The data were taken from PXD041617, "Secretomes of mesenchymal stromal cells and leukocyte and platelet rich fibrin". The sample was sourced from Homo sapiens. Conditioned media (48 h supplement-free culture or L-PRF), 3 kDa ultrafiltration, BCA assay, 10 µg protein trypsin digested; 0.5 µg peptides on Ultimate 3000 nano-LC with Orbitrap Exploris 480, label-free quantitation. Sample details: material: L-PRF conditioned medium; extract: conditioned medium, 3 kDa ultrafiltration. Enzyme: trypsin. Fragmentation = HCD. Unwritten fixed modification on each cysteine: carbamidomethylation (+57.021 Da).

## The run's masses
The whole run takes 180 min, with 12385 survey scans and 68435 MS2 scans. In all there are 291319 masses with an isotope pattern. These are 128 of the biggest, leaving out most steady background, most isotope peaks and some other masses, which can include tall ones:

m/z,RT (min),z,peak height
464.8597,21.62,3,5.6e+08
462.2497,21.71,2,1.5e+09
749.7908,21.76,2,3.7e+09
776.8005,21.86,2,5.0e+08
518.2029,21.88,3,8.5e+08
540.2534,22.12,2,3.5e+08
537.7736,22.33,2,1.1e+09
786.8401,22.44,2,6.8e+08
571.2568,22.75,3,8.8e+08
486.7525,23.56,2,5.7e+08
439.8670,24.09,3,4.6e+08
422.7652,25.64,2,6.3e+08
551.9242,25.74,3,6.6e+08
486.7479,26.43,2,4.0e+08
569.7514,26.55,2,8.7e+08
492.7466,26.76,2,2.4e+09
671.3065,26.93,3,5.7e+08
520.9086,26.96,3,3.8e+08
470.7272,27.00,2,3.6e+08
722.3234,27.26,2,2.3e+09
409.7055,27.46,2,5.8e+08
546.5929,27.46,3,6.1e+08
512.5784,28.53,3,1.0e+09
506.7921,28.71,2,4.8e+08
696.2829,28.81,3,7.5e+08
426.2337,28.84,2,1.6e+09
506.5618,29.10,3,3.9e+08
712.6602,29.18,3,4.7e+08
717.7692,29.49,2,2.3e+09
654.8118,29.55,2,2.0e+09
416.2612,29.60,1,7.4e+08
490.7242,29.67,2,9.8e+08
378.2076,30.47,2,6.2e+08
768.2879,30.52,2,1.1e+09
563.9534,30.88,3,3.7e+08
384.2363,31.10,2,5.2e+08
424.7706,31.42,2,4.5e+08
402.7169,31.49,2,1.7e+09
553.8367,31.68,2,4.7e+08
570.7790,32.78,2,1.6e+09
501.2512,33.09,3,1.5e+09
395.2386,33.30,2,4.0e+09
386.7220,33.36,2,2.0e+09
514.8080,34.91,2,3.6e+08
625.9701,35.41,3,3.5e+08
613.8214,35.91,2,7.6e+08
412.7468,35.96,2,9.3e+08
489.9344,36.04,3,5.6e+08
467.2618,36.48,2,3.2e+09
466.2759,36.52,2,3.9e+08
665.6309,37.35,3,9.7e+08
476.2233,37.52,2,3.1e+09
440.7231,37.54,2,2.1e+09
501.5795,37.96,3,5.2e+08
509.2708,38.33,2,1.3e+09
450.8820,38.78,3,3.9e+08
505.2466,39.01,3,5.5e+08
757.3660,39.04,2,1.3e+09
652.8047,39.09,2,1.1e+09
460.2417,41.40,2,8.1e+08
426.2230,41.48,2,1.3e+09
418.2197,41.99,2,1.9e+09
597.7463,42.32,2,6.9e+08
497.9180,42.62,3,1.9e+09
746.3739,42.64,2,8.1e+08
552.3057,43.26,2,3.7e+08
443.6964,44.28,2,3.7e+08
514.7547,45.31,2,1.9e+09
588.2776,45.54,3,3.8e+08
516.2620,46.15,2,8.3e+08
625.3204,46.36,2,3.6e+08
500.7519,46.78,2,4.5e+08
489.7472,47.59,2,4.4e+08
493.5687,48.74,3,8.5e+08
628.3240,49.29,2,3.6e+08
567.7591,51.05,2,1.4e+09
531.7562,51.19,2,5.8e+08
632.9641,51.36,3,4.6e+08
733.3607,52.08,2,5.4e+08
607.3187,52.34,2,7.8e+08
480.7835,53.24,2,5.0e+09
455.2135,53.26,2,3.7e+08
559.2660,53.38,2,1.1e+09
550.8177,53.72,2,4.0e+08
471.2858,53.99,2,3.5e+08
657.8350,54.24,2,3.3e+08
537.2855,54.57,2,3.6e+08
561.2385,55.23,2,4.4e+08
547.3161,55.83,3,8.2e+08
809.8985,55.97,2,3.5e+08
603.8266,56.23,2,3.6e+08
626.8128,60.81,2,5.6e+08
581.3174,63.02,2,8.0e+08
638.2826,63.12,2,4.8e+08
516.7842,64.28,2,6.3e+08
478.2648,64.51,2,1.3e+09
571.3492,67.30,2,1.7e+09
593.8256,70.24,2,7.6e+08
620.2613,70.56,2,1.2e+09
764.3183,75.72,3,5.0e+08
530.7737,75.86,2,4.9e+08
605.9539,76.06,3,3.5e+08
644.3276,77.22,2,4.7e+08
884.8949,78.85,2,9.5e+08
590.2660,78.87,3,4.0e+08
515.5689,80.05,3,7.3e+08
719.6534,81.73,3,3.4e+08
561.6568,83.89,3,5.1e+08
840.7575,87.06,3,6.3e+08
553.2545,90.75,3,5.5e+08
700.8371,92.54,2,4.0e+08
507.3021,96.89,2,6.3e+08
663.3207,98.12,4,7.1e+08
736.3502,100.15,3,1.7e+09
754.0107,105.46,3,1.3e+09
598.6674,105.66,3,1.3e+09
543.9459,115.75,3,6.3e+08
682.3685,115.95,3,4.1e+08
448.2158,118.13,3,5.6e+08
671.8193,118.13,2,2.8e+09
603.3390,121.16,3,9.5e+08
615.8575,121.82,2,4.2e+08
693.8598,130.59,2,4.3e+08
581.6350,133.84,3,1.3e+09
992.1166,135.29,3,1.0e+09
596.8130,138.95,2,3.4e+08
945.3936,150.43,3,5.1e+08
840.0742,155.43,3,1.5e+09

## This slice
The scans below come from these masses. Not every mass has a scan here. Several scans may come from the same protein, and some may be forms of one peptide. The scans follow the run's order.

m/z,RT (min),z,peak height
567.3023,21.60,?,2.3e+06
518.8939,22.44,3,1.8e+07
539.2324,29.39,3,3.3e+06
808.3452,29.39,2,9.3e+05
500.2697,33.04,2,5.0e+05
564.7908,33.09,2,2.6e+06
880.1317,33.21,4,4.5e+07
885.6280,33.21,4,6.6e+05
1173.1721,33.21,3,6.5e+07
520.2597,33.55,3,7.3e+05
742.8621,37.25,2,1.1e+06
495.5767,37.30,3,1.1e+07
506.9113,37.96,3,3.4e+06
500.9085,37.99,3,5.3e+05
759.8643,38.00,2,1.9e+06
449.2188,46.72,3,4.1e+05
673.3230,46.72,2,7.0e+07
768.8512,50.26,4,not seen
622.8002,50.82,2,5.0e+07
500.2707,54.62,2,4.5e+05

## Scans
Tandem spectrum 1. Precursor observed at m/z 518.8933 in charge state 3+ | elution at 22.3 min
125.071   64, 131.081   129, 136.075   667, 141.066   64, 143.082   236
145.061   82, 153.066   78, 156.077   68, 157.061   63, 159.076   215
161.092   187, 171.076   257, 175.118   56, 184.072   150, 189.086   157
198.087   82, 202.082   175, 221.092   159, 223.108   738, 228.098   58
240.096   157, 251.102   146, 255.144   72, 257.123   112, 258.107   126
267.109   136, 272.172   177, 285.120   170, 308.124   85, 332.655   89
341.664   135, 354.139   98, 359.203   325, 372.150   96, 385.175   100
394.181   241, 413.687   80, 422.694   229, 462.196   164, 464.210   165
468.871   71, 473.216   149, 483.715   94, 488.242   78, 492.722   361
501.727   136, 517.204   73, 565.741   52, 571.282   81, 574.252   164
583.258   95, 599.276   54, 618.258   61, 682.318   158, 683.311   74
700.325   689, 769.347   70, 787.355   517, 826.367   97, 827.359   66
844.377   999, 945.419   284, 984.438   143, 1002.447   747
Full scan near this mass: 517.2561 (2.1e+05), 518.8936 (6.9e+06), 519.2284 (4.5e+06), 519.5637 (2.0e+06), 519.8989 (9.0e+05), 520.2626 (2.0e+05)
Candidates, best first:
#1 GGSTSYGTGSET[Dehydrated]ESPR (confidence 80%)
#2 anything else (confidence 20%)
Ions assigned: 175.118 y(1), 272.172 y(2), 359.203 y(3), 488.242 y(4), 571.282 y(5), 700.325 y(6), 787.355 y(7), 394.181 y(7)++, 844.377 y(8), 422.694 y(8)++, 945.419 y(9), 473.216 y(9)++, 1002.447 y(10), 501.727 y(10)++, 583.258 y(11)++, 202.082 b(3), 255.144 y(2)-NH3, 682.318 y(6)-H2O, 341.664 y(6)-H2O++, 769.347 y(7)-H2O, 385.175 y(7)-H2O++, 826.367 y(8)-H2O, 413.687 y(8)-H2O++, 464.210 y(9)-H2O++, 984.438 y(10)-H2O, 492.722 y(10)-H2O++, 574.252 y(11)-H2O++, 618.258 y(12)-NH3++, 184.072 b(3)-H2O, 285.120 b(4)-H2O, 372.150 b(5)-H2O, 131.081 internal-GT-CO, 141.066 internal-GT-H2O, 145.061 internal-GS, 159.076 internal-GT, 161.092 internal-ST-CO, 171.076 internal-ST-H2O, 189.086 internal-ST, 221.092 internal-YG, 223.108 internal-SY-CO, 251.102 internal-SY, 308.124 internal-SYG, 136.075 imm Y

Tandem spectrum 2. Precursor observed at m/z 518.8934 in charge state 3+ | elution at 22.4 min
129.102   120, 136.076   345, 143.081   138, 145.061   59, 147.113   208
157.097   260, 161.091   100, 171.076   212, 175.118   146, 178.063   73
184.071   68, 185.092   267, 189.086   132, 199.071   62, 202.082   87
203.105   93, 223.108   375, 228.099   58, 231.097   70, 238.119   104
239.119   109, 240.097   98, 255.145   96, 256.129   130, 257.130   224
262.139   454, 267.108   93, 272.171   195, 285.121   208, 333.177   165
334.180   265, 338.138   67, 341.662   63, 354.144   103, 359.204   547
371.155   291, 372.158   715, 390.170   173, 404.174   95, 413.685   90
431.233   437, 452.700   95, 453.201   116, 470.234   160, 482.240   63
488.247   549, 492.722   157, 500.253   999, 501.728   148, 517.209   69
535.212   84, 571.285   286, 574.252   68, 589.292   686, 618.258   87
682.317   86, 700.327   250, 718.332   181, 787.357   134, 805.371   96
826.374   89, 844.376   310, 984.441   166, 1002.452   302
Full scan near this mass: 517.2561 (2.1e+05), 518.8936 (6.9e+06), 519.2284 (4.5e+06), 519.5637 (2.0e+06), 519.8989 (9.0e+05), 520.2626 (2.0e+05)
Candidates, best first: no confident match

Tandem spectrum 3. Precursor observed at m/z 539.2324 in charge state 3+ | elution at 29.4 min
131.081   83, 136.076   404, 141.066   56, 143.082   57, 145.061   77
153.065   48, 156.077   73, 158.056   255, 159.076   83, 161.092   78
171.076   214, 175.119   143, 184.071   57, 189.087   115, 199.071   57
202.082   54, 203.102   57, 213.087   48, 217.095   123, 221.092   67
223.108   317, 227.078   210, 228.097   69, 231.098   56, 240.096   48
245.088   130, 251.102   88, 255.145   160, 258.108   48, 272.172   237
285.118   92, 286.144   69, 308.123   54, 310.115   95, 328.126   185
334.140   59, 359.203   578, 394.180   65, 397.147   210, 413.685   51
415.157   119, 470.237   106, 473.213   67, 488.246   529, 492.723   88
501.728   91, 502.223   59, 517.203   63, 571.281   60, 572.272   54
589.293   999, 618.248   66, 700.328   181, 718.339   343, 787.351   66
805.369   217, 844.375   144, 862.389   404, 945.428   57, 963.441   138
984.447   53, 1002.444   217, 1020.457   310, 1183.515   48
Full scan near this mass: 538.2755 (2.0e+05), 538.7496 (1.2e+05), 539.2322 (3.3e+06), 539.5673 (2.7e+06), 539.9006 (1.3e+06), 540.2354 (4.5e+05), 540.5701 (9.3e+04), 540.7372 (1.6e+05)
Candidates, best first:
#1 [Carbamyl]-GGSTSYGTGSETESPR (confidence 85%)
#2 anything else (confidence 15%)
Ions assigned: 175.119 y(1), 272.172 y(2), 359.203 y(3), 488.246 y(4), 589.293 y(5), 718.339 y(6), 805.369 y(7), 862.389 y(8), 963.441 y(9), 1020.457 y(10), 1183.515 y(11), 158.056 b(2), 245.088 b(3), 255.145 y(2)-NH3, 470.237 y(4)-H2O, 571.281 y(5)-H2O, 572.272 y(5)-NH3, 286.144 y(5)-H2O++, 700.328 y(6)-H2O, 787.351 y(7)-H2O, 394.180 y(7)-H2O++, 844.375 y(8)-H2O, 945.428 y(9)-H2O, 473.213 y(9)-H2O++, 1002.444 y(10)-H2O, 501.728 y(10)-H2O++, 502.223 y(10)-NH3++, 227.078 b(3)-H2O, 328.126 b(4)-H2O, 415.157 b(5)-H2O, 217.095 a(3), 131.081 internal-GT-CO, 141.066 internal-GT-H2O, 145.061 internal-GS, 159.076 internal-GT, 161.092 internal-ST-CO, 171.076 internal-ST-H2O, 189.087 internal-ST, 203.102 internal-ET-CO, 213.087 internal-ET-H2O, 221.092 internal-YG, 223.108 internal-SY-CO, 231.098 internal-ET, 251.102 internal-SY, 308.123 internal-SYG, 136.076 imm Y

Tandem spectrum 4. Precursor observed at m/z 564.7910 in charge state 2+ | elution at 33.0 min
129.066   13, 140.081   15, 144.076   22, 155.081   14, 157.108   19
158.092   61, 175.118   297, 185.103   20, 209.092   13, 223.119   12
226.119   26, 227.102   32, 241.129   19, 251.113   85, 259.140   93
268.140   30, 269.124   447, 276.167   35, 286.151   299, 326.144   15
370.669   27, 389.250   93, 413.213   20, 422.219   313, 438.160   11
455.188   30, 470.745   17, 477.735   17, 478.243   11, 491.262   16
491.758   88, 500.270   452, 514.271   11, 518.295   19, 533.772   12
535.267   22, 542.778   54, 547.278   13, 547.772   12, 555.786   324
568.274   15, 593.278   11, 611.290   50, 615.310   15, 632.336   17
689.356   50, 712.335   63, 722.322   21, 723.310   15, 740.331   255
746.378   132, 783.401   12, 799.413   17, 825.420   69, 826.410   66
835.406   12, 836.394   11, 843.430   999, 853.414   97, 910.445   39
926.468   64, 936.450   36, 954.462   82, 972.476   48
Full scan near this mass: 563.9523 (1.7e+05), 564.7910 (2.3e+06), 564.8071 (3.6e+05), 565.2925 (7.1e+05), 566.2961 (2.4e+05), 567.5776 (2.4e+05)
Candidates, best first:
#1 ERPGGNEITR (confidence 99%)
Ions assigned: 175.118 y(1), 276.167 y(2), 389.250 y(3), 518.295 y(4), 632.336 y(5), 689.356 y(6), 746.378 y(7), 843.430 y(8), 422.219 y(8)++, 500.270 y(9)++, 286.151 b(2), 611.290 b(6), 740.331 b(7), 370.669 b(7)++, 853.414 b(8), 954.462 b(9), 477.735 b(9)++, 157.108 y(1)-H2O, 158.092 y(1)-NH3, 259.140 y(2)-NH3, 615.310 y(5)-NH3, 825.420 y(8)-H2O, 826.410 y(8)-NH3, 413.213 y(8)-H2O++, 491.262 y(9)-H2O++, 491.758 y(9)-NH3++, 268.140 b(2)-H2O, 269.124 b(2)-NH3, 593.278 b(6)-H2O, 722.322 b(7)-H2O, 723.310 b(7)-NH3, 835.406 b(8)-H2O, 836.394 b(8)-NH3, 936.450 b(9)-H2O, 712.335 a(7), 926.468 a(9), 555.786 parent-H2O++, 155.081 internal-PG, 326.144 internal-PGGN, 455.188 internal-PGGNE, 568.274 internal-PGGNEI

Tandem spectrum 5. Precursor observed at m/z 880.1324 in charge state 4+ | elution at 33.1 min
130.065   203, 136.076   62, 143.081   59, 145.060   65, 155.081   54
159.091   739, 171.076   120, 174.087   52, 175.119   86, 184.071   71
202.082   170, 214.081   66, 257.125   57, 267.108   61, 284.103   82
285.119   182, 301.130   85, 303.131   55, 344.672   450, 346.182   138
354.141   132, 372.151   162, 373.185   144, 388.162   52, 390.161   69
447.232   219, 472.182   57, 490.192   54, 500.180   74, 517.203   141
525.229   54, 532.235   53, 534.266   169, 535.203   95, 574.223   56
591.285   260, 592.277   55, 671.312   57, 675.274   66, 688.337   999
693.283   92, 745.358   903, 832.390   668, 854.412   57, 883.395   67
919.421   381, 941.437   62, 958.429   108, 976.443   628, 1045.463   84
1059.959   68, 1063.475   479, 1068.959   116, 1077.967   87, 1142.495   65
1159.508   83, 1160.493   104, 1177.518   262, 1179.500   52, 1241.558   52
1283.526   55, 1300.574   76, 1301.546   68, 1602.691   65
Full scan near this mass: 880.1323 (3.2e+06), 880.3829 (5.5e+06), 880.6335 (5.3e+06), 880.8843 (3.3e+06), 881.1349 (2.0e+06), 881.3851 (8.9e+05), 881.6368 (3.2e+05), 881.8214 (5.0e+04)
Candidates, best first:
#1 GGSTSYGTGSETESPRNPSSAGSWNSGSSGPGSTGNR (confidence 90%)
Ions assigned: 175.119 y(1), 346.182 y(3), 447.232 y(4), 534.266 y(5), 591.285 y(6), 688.337 y(7), 344.672 y(7)++, 745.358 y(8), 373.185 y(8)++, 832.390 y(9), 919.421 y(10), 976.443 y(11), 1063.475 y(12), 532.235 y(12)++, 1177.518 y(13), 202.082 b(3), 303.131 b(4), 390.161 b(5), 1077.967 b(23)++, 671.312 y(7)-NH3, 958.429 y(11)-H2O, 1045.463 y(12)-H2O, 1159.508 y(13)-H2O, 1160.493 y(13)-NH3, 184.071 b(3)-H2O, 285.119 b(4)-H2O, 372.151 b(5)-H2O, 693.283 b(8)-H2O, 1068.959 b(23)-H2O++, 174.087 a(3), 145.060 internal-GS, 155.081 internal-GP, 301.130 internal-WN, 388.162 internal-SWN, 136.076 imm Y, 159.091 imm W

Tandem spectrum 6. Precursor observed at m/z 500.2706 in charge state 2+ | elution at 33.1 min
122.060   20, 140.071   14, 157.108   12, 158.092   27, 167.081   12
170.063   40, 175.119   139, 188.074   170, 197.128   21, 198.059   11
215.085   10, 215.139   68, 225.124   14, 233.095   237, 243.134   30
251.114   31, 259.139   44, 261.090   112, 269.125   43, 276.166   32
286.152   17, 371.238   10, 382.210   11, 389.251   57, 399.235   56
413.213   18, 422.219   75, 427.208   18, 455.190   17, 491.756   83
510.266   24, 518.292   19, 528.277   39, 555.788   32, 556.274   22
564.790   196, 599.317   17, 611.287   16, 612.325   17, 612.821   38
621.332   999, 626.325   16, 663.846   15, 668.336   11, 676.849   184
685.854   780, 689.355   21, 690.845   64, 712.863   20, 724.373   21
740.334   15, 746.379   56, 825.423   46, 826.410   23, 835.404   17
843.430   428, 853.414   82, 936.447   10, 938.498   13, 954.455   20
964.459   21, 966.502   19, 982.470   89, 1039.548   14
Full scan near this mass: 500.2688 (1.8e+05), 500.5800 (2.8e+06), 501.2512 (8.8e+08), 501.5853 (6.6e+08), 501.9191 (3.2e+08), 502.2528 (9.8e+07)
Relative to scan 4, the neutral mass is about 129.04 Da lighter. Recurring here: scan 4's y(1), y(2), y(3), y(4), y(6), y(7), y(8) and y(8)++. Shifted by that mass, divided by the ion's charge: scan 4's b(7) to 611.287 (b(6) here), b(8) to 724.373 (b(7) here), b(9) to 825.423 (b(8) here), b(9)++ to 413.213 (b(8)++ here).
Candidates, best first:
#1 RPGGNEITR (confidence 99%)
Ions assigned: 175.119 y(1), 276.166 y(2), 389.251 y(3), 518.292 y(4), 689.355 y(6), 746.379 y(7), 843.430 y(8), 422.219 y(8)++, 611.287 b(6), 724.373 b(7), 825.423 b(8), 413.213 b(8)++, 157.108 y(1)-H2O, 158.092 y(1)-NH3, 259.139 y(2)-NH3, 371.238 y(3)-H2O, 826.410 y(8)-NH3, 491.756 parent-NH3++, 455.190 internal-PGGNE

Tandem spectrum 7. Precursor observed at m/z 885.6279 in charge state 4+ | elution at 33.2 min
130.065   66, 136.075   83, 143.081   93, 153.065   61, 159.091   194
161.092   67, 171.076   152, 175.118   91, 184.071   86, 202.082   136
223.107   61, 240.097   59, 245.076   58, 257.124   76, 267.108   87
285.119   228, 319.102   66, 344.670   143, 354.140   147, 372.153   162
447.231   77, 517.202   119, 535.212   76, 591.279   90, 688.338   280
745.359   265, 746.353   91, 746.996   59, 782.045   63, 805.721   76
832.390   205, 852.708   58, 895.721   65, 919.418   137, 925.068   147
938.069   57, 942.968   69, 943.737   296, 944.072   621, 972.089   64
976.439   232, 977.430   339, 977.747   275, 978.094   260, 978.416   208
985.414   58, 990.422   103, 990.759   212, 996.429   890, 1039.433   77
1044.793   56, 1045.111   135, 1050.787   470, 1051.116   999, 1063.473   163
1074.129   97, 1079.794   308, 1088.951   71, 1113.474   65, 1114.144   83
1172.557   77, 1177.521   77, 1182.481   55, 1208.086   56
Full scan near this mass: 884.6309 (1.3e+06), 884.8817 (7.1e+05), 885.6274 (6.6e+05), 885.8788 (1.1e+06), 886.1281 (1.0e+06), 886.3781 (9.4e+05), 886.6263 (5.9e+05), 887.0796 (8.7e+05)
Relative to scan 5, this peptide measures about 21.98 Da heavier. Recurring here: scan 5's y(7), y(7)++, y(8), y(9), y(10), y(11), y(12) and y(13). Shifted by that mass, divided by the ion's charge: that scan's b(23)++ to 1088.951.
Candidates, best first:
#1 GGSTSYGTGSETESPRNPSSAGSWNSGSSGPGSTGNR, carrying a sodium ion in place of a proton (+21.982 Da) at an undetermined site (confidence 90%)
Ions assigned: 175.118 y(1), 447.231 y(4), 591.279 y(6), 688.338 y(7), 344.670 y(7)++, 745.359 y(8), 832.390 y(9), 919.418 y(10), 976.439 y(11), 1063.473 y(12), 1177.521 y(13), 852.708 y(26)+++, 895.721 y(27)+++, 943.737 y(29)+++, 977.430 y(30)+++, 996.429 y(31)+++, 1050.787 y(32)+++, 1079.794 y(33)+++, 1113.474 y(34)+++, 202.082 b(3), 1088.951 b(23)++, 184.071 b(3)-H2O, 285.119 b(4)-H2O, 372.153 b(5)-H2O, 535.212 b(6)-H2O, 136.075 imm Y, 159.091 imm W, 944.072 y(29)+++ 13C, 1051.116 y(32)+++ 13C

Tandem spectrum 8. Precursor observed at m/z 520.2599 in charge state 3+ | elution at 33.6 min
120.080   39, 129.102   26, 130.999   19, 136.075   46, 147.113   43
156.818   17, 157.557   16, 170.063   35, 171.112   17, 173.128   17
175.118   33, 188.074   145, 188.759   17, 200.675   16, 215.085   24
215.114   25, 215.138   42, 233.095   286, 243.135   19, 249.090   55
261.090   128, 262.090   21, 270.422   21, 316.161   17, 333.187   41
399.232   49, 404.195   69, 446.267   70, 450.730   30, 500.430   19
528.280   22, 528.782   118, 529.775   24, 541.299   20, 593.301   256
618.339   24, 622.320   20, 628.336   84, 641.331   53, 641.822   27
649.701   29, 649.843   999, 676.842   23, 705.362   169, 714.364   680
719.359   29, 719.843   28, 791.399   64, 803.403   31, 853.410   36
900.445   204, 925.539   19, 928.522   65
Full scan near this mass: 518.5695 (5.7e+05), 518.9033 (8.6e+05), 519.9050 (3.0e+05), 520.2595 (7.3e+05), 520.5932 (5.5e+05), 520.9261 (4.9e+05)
Candidates, best first: unknown

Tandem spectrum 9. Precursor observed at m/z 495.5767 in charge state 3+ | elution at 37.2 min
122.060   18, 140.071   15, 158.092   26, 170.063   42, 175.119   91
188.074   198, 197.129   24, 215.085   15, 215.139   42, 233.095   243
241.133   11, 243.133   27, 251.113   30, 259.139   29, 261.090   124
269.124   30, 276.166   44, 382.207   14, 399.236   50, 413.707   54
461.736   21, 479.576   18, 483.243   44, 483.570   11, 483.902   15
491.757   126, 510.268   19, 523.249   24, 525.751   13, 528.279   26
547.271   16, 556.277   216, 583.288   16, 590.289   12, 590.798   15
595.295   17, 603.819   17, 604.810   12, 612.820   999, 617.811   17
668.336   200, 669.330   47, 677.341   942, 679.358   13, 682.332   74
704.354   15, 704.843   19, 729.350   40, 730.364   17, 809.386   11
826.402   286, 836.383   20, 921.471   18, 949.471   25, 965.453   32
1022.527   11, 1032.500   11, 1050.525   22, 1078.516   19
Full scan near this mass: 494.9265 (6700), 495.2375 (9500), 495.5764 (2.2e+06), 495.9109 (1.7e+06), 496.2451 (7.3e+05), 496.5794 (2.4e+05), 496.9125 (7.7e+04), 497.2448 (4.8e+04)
Candidates, best first:
#1 MELERPGGN[Ammonia-loss]EITR (confidence 70%)
#2 anything else (confidence 30%)
Ions assigned: 175.119 y(1), 276.166 y(2), 729.350 y(7), 826.402 y(8), 413.707 y(8)++, 491.757 y(9)++, 556.277 y(10)++, 612.820 y(11)++, 677.341 y(12)++, 261.090 b(2), 158.092 y(1)-NH3, 259.139 y(2)-NH3, 483.243 y(9)-NH3++, 547.271 y(10)-H2O++, 603.819 y(11)-H2O++, 668.336 y(12)-H2O++, 233.095 a(2), 197.129 internal-IT-H2O, 215.139 internal-IT, 243.133 internal-EL, 399.236 internal-LER, 528.279 internal-ELER

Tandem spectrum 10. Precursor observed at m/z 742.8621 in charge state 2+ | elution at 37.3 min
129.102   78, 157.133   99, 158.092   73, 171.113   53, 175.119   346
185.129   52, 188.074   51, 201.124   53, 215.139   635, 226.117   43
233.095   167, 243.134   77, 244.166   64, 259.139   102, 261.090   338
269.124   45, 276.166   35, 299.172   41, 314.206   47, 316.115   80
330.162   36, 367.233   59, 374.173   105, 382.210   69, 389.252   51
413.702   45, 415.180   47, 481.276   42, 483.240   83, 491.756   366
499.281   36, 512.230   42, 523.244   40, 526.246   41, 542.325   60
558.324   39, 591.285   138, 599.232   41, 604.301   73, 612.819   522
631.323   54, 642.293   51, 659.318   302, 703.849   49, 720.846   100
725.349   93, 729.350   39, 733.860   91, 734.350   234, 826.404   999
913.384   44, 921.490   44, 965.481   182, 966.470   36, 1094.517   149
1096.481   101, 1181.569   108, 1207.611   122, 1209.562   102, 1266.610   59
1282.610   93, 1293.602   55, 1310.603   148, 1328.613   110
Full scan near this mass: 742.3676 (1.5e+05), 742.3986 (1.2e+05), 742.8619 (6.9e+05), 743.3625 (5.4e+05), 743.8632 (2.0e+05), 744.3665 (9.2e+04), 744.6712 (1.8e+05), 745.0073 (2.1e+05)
Relative to scan 4, this peptide measures about 356.14 Da heavier. Shared peaks include scan 4's y(1), y(2) and y(3). Shifted by that mass: scan 4's b(7) to 1096.481 (b(10) here), b(8) to 1209.562 (b(11) here), b(9) to 1310.603 (b(12) here).
Candidates, best first:
#1 MELERPGGN[Ammonia-loss]EITR (confidence 70%)
#2 anything else (confidence 30%)
Ions assigned: 175.119 y(1), 276.166 y(2), 389.252 y(3), 729.350 y(7), 826.404 y(8), 413.702 y(8)++, 491.756 y(9)++, 612.819 y(11)++, 261.090 b(2), 374.173 b(3), 659.318 b(5), 1096.481 b(10), 1209.562 b(11), 1310.603 b(12), 158.092 y(1)-NH3, 259.139 y(2)-NH3, 965.481 y(9)-NH3, 483.240 y(9)-NH3++, 1094.517 y(10)-NH3, 1207.611 y(11)-NH3, 604.301 y(11)-NH3++, 642.293 b(5)-NH3, 233.095 a(2), 631.323 a(5), 1282.610 a(12), 733.860 parent-H2O++, 734.350 parent-NH3++, 215.139 internal-IT, 243.134 internal-EL

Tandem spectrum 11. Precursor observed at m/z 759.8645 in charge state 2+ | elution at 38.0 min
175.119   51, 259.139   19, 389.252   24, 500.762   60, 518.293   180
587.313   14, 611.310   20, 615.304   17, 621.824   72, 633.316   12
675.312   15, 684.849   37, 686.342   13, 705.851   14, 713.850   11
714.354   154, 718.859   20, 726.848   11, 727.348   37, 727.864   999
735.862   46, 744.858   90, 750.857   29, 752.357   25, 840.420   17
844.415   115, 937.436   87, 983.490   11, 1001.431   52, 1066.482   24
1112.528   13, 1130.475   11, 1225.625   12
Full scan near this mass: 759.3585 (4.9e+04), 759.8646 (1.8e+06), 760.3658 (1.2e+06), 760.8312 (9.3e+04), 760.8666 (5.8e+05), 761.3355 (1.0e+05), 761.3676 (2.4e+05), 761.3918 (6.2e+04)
Against scan 4, the neutral mass is about 390.15 Da heavier. The peaks in common include scan 4's y(1), y(3) and y(4). Moved by the same mass: that scan's b(6) to 1001.431 (b(9) here), b(7) to 1130.475 (b(10) here).
Candidates, best first:
#1 M[Oxidation]ELERPGGN[Deamidated]EITR (confidence 99%)
Ions assigned: 175.119 y(1), 389.252 y(3), 518.293 y(4), 633.316 y(5), 844.415 y(8), 500.762 y(9)++, 621.824 y(11)++, 686.342 y(12)++, 675.312 b(5), 1001.431 b(9), 1130.475 b(10), 259.139 y(2)-NH3, 615.304 y(5)-H2O, 983.490 y(9)-NH3, 1112.528 y(10)-NH3, 1225.625 y(11)-NH3, 611.310 b(5)-CH4SO, 937.436 b(9)-CH4SO, 1066.482 b(10)-CH4SO, 727.864 parent-CH4SO++, 750.857 parent-H2O++

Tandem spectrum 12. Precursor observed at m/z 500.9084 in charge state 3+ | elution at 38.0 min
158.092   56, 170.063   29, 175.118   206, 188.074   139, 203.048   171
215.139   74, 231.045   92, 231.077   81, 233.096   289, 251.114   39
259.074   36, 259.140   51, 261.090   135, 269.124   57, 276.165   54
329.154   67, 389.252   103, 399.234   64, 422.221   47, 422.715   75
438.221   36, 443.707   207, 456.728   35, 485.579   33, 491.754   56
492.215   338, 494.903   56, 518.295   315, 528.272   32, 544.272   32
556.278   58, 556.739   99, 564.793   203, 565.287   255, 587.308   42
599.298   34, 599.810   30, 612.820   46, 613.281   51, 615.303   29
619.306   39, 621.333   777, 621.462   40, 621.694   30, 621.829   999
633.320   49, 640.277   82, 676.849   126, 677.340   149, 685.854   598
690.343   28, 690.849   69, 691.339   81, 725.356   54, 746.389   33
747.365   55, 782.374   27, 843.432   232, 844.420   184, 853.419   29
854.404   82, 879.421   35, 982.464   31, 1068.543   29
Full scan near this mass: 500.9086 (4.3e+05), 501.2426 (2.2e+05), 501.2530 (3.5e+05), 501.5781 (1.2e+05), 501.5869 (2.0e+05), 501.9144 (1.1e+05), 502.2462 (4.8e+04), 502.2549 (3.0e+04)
Candidates, best first: unassigned

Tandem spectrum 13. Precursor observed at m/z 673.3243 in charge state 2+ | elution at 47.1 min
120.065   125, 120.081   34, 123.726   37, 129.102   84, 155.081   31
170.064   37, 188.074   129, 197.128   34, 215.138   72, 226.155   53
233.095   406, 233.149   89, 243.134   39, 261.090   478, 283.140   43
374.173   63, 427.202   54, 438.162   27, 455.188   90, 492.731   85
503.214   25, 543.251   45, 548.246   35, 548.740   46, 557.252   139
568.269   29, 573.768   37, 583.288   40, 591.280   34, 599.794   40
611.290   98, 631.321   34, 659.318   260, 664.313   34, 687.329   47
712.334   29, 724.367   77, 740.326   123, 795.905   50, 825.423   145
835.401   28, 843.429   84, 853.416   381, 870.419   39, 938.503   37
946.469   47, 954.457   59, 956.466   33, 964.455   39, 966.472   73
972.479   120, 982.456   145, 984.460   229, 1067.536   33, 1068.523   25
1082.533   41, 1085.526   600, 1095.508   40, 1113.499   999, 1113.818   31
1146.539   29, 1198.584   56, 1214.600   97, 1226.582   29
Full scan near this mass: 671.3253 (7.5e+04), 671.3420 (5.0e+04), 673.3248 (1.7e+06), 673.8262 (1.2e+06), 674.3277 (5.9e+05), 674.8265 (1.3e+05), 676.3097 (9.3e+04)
Candidates, best first:
#1 MELERPGGNEIT (confidence 99%)
Ions assigned: 120.065 y(1), 233.149 y(2), 687.329 y(7), 843.429 y(8), 972.479 y(9), 1214.600 y(11), 261.090 b(2), 374.173 b(3), 503.214 b(4), 659.318 b(5), 870.419 b(8), 984.460 b(9), 492.731 b(9)++, 1113.499 b(10), 557.252 b(10)++, 1226.582 b(11), 215.138 y(2)-H2O, 825.423 y(8)-H2O, 954.457 y(9)-H2O, 1068.523 y(10)-NH3, 548.246 b(10)-H2O++, 548.740 b(10)-NH3++, 233.095 a(2), 631.321 a(5), 956.466 a(9), 1198.584 a(11), 664.313 parent-H2O++, 155.081 internal-PG, 243.134 internal-EL, 455.188 internal-PGGNE, 568.269 internal-PGGNEI

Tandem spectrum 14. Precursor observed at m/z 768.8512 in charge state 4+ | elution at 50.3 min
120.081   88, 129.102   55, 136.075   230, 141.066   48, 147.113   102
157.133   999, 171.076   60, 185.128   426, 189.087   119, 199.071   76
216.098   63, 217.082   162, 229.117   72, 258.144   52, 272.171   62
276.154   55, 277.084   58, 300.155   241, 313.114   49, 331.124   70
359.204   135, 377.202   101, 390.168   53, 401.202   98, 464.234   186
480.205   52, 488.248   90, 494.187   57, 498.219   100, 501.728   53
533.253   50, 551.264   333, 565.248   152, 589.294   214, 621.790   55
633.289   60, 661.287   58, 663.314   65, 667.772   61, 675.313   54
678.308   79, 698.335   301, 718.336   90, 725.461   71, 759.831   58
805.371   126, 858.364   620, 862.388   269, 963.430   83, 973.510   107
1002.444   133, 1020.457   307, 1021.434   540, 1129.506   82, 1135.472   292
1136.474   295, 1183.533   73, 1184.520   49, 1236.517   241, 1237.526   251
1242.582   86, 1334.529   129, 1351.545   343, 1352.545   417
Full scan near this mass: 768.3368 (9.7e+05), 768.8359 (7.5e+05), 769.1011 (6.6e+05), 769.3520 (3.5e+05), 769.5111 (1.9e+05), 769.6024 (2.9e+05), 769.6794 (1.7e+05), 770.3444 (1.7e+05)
Candidates, best first:
#1 M[Oxidation]ELERPGGNEITR[Deamidated]GGSTSYGTGSETESPR (confidence 35%)
#2 M[Oxidation]ELERPGGNEITRGGSTSYGTGSETESPR with an M+1 precursor (confidence 10%)
#3 anything else (confidence 55%)
Ions assigned under the best match: 272.171 y(2), 359.204 y(3), 488.248 y(4), 589.294 y(5), 718.336 y(6), 805.371 y(7), 862.388 y(8), 963.430 y(9), 1020.457 y(10), 1183.533 y(11), 277.084 b(2), 390.168 b(3), 675.313 b(5), 1129.506 b(10), 565.248 b(10)++, 1242.582 b(11), 621.790 b(11)++, 1002.444 y(10)-H2O, 501.728 y(10)-H2O++, 663.314 b(12)-H2O++, 216.098 internal-GTG, 136.075 imm Y

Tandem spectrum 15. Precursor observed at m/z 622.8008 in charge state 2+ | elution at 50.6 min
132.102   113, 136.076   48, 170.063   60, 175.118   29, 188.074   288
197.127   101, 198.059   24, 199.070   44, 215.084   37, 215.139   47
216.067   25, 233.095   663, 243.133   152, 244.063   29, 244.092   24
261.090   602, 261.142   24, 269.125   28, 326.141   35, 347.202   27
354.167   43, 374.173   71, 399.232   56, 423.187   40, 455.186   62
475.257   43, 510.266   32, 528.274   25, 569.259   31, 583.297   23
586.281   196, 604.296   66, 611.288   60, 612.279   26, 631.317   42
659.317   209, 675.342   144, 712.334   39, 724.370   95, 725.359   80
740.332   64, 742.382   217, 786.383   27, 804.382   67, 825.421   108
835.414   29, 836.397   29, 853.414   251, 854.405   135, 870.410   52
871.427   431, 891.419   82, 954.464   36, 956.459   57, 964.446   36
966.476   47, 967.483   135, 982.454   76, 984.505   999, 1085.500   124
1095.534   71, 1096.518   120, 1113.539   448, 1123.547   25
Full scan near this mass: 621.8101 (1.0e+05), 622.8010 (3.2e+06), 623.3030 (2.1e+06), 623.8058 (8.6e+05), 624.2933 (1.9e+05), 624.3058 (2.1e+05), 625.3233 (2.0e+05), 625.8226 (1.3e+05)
Compared with scan 13, this peptide measures about 101.05 Da lighter. Recurring here: that scan's b(2), b(3), b(5) and b(8). Moved by the same mass: that scan's y(2) to 132.102 (y(1) here), y(7) to 586.281 (y(6) here), y(8) to 742.382 (y(7) here), y(9) to 871.427 (y(8) here), y(11) to 1113.539 (y(10) here).
Candidates, best first:
#1 MELERPGGNEI (confidence 99%)
Ions assigned: 132.102 y(1), 261.142 y(2), 586.281 y(6), 742.382 y(7), 871.427 y(8), 984.505 y(9), 1113.539 y(10), 261.090 b(2), 374.173 b(3), 659.317 b(5), 870.410 b(8), 243.133 y(2)-H2O, 569.259 y(6)-NH3, 724.370 y(7)-H2O, 725.359 y(7)-NH3, 853.414 y(8)-H2O, 854.405 y(8)-NH3, 967.483 y(9)-NH3, 1095.534 y(10)-H2O, 1096.518 y(10)-NH3, 233.095 a(2), 244.092 internal-NE, 399.232 internal-LER, 455.186 internal-PGGNE, 528.274 internal-ELER

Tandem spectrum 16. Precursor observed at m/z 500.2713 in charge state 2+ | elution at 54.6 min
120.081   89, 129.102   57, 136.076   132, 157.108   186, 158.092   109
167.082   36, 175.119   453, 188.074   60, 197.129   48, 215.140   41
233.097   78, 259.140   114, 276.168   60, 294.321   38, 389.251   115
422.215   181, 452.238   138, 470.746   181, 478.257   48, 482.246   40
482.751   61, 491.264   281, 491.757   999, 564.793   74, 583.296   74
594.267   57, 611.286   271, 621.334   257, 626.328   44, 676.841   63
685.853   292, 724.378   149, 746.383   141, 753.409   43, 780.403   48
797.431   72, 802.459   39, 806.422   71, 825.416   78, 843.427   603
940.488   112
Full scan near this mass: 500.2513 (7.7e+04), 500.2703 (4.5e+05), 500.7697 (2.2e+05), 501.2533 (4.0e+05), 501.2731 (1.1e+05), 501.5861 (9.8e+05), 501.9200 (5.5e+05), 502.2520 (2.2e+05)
Same precursor as scan 6, but 21 min later. Recurring here: that scan's b(7), b(8), y(1), y(2), y(3), y(7), y(8) and y(8)++.
Candidates, best first:
#1 RPGGNEITR (confidence 99%)
Ions assigned: 175.119 y(1), 276.168 y(2), 389.251 y(3), 746.383 y(7), 843.427 y(8), 422.215 y(8)++, 482.246 b(5), 611.286 b(6), 724.378 b(7), 825.416 b(8), 157.108 y(1)-H2O, 158.092 y(1)-NH3, 259.140 y(2)-NH3, 594.267 b(6)-NH3, 583.296 a(6), 797.431 a(8), 491.264 parent-H2O++, 491.757 parent-NH3++, 197.129 internal-IT-H2O, 215.140 internal-IT

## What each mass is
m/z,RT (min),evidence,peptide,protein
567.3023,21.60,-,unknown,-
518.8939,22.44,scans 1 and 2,GGSTSYGTGSET[Dehydrated]ESPR (uncertain),"FGA, if the peptide is right"
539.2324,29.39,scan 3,[Carbamyl]-GGSTSYGTGSETESPR,FGA
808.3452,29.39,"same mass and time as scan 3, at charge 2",[Carbamyl]-GGSTSYGTGSETESPR,FGA
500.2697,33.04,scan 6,RPGGNEITR,FGA
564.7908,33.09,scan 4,ERPGGNEITR,FGA
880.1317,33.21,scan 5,GGSTSYGTGSETESPRNPSSAGSWNSGSSGPGSTGNR,FGA
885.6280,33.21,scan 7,"GGSTSYGTGSETESPRNPSSAGSWNSGSSGPGSTGNR plus a sodium ion in place of a proton (+21.982 Da), site not determined",FGA
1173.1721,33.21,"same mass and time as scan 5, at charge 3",GGSTSYGTGSETESPRNPSSAGSWNSGSSGPGSTGNR,FGA
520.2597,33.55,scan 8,unknown,-
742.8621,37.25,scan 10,MELERPGGN[Ammonia-loss]EITR (uncertain),"FGA, if the peptide is right"
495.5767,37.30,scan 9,MELERPGGN[Ammonia-loss]EITR (uncertain),"FGA, if the peptide is right"
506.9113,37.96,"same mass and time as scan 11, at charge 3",M[Oxidation]ELERPGGN[Deamidated]EITR,FGA
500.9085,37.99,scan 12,unknown,-
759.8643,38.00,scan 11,M[Oxidation]ELERPGGN[Deamidated]EITR,FGA
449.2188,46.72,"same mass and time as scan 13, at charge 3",MELERPGGNEIT,FGA
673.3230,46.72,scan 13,MELERPGGNEIT,FGA
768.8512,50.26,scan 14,M[Oxidation]ELERPGGNEITR[Deamidated]GGSTSYGTGSETESPR (only a guess),"FGA, if the peptide is right"
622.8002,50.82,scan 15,MELERPGGNEI,FGA
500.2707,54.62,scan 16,RPGGNEITR,FGA

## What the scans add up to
- Scans 3, 4, 5, 6, 7, 11, 13, 15 and 16: 7 peptides of Fibrinogen alpha chain (FGA, P02671). These scans cover residues 259-308 of its 866 residues. Scans 1, 9, 10 and 14 may belong here too.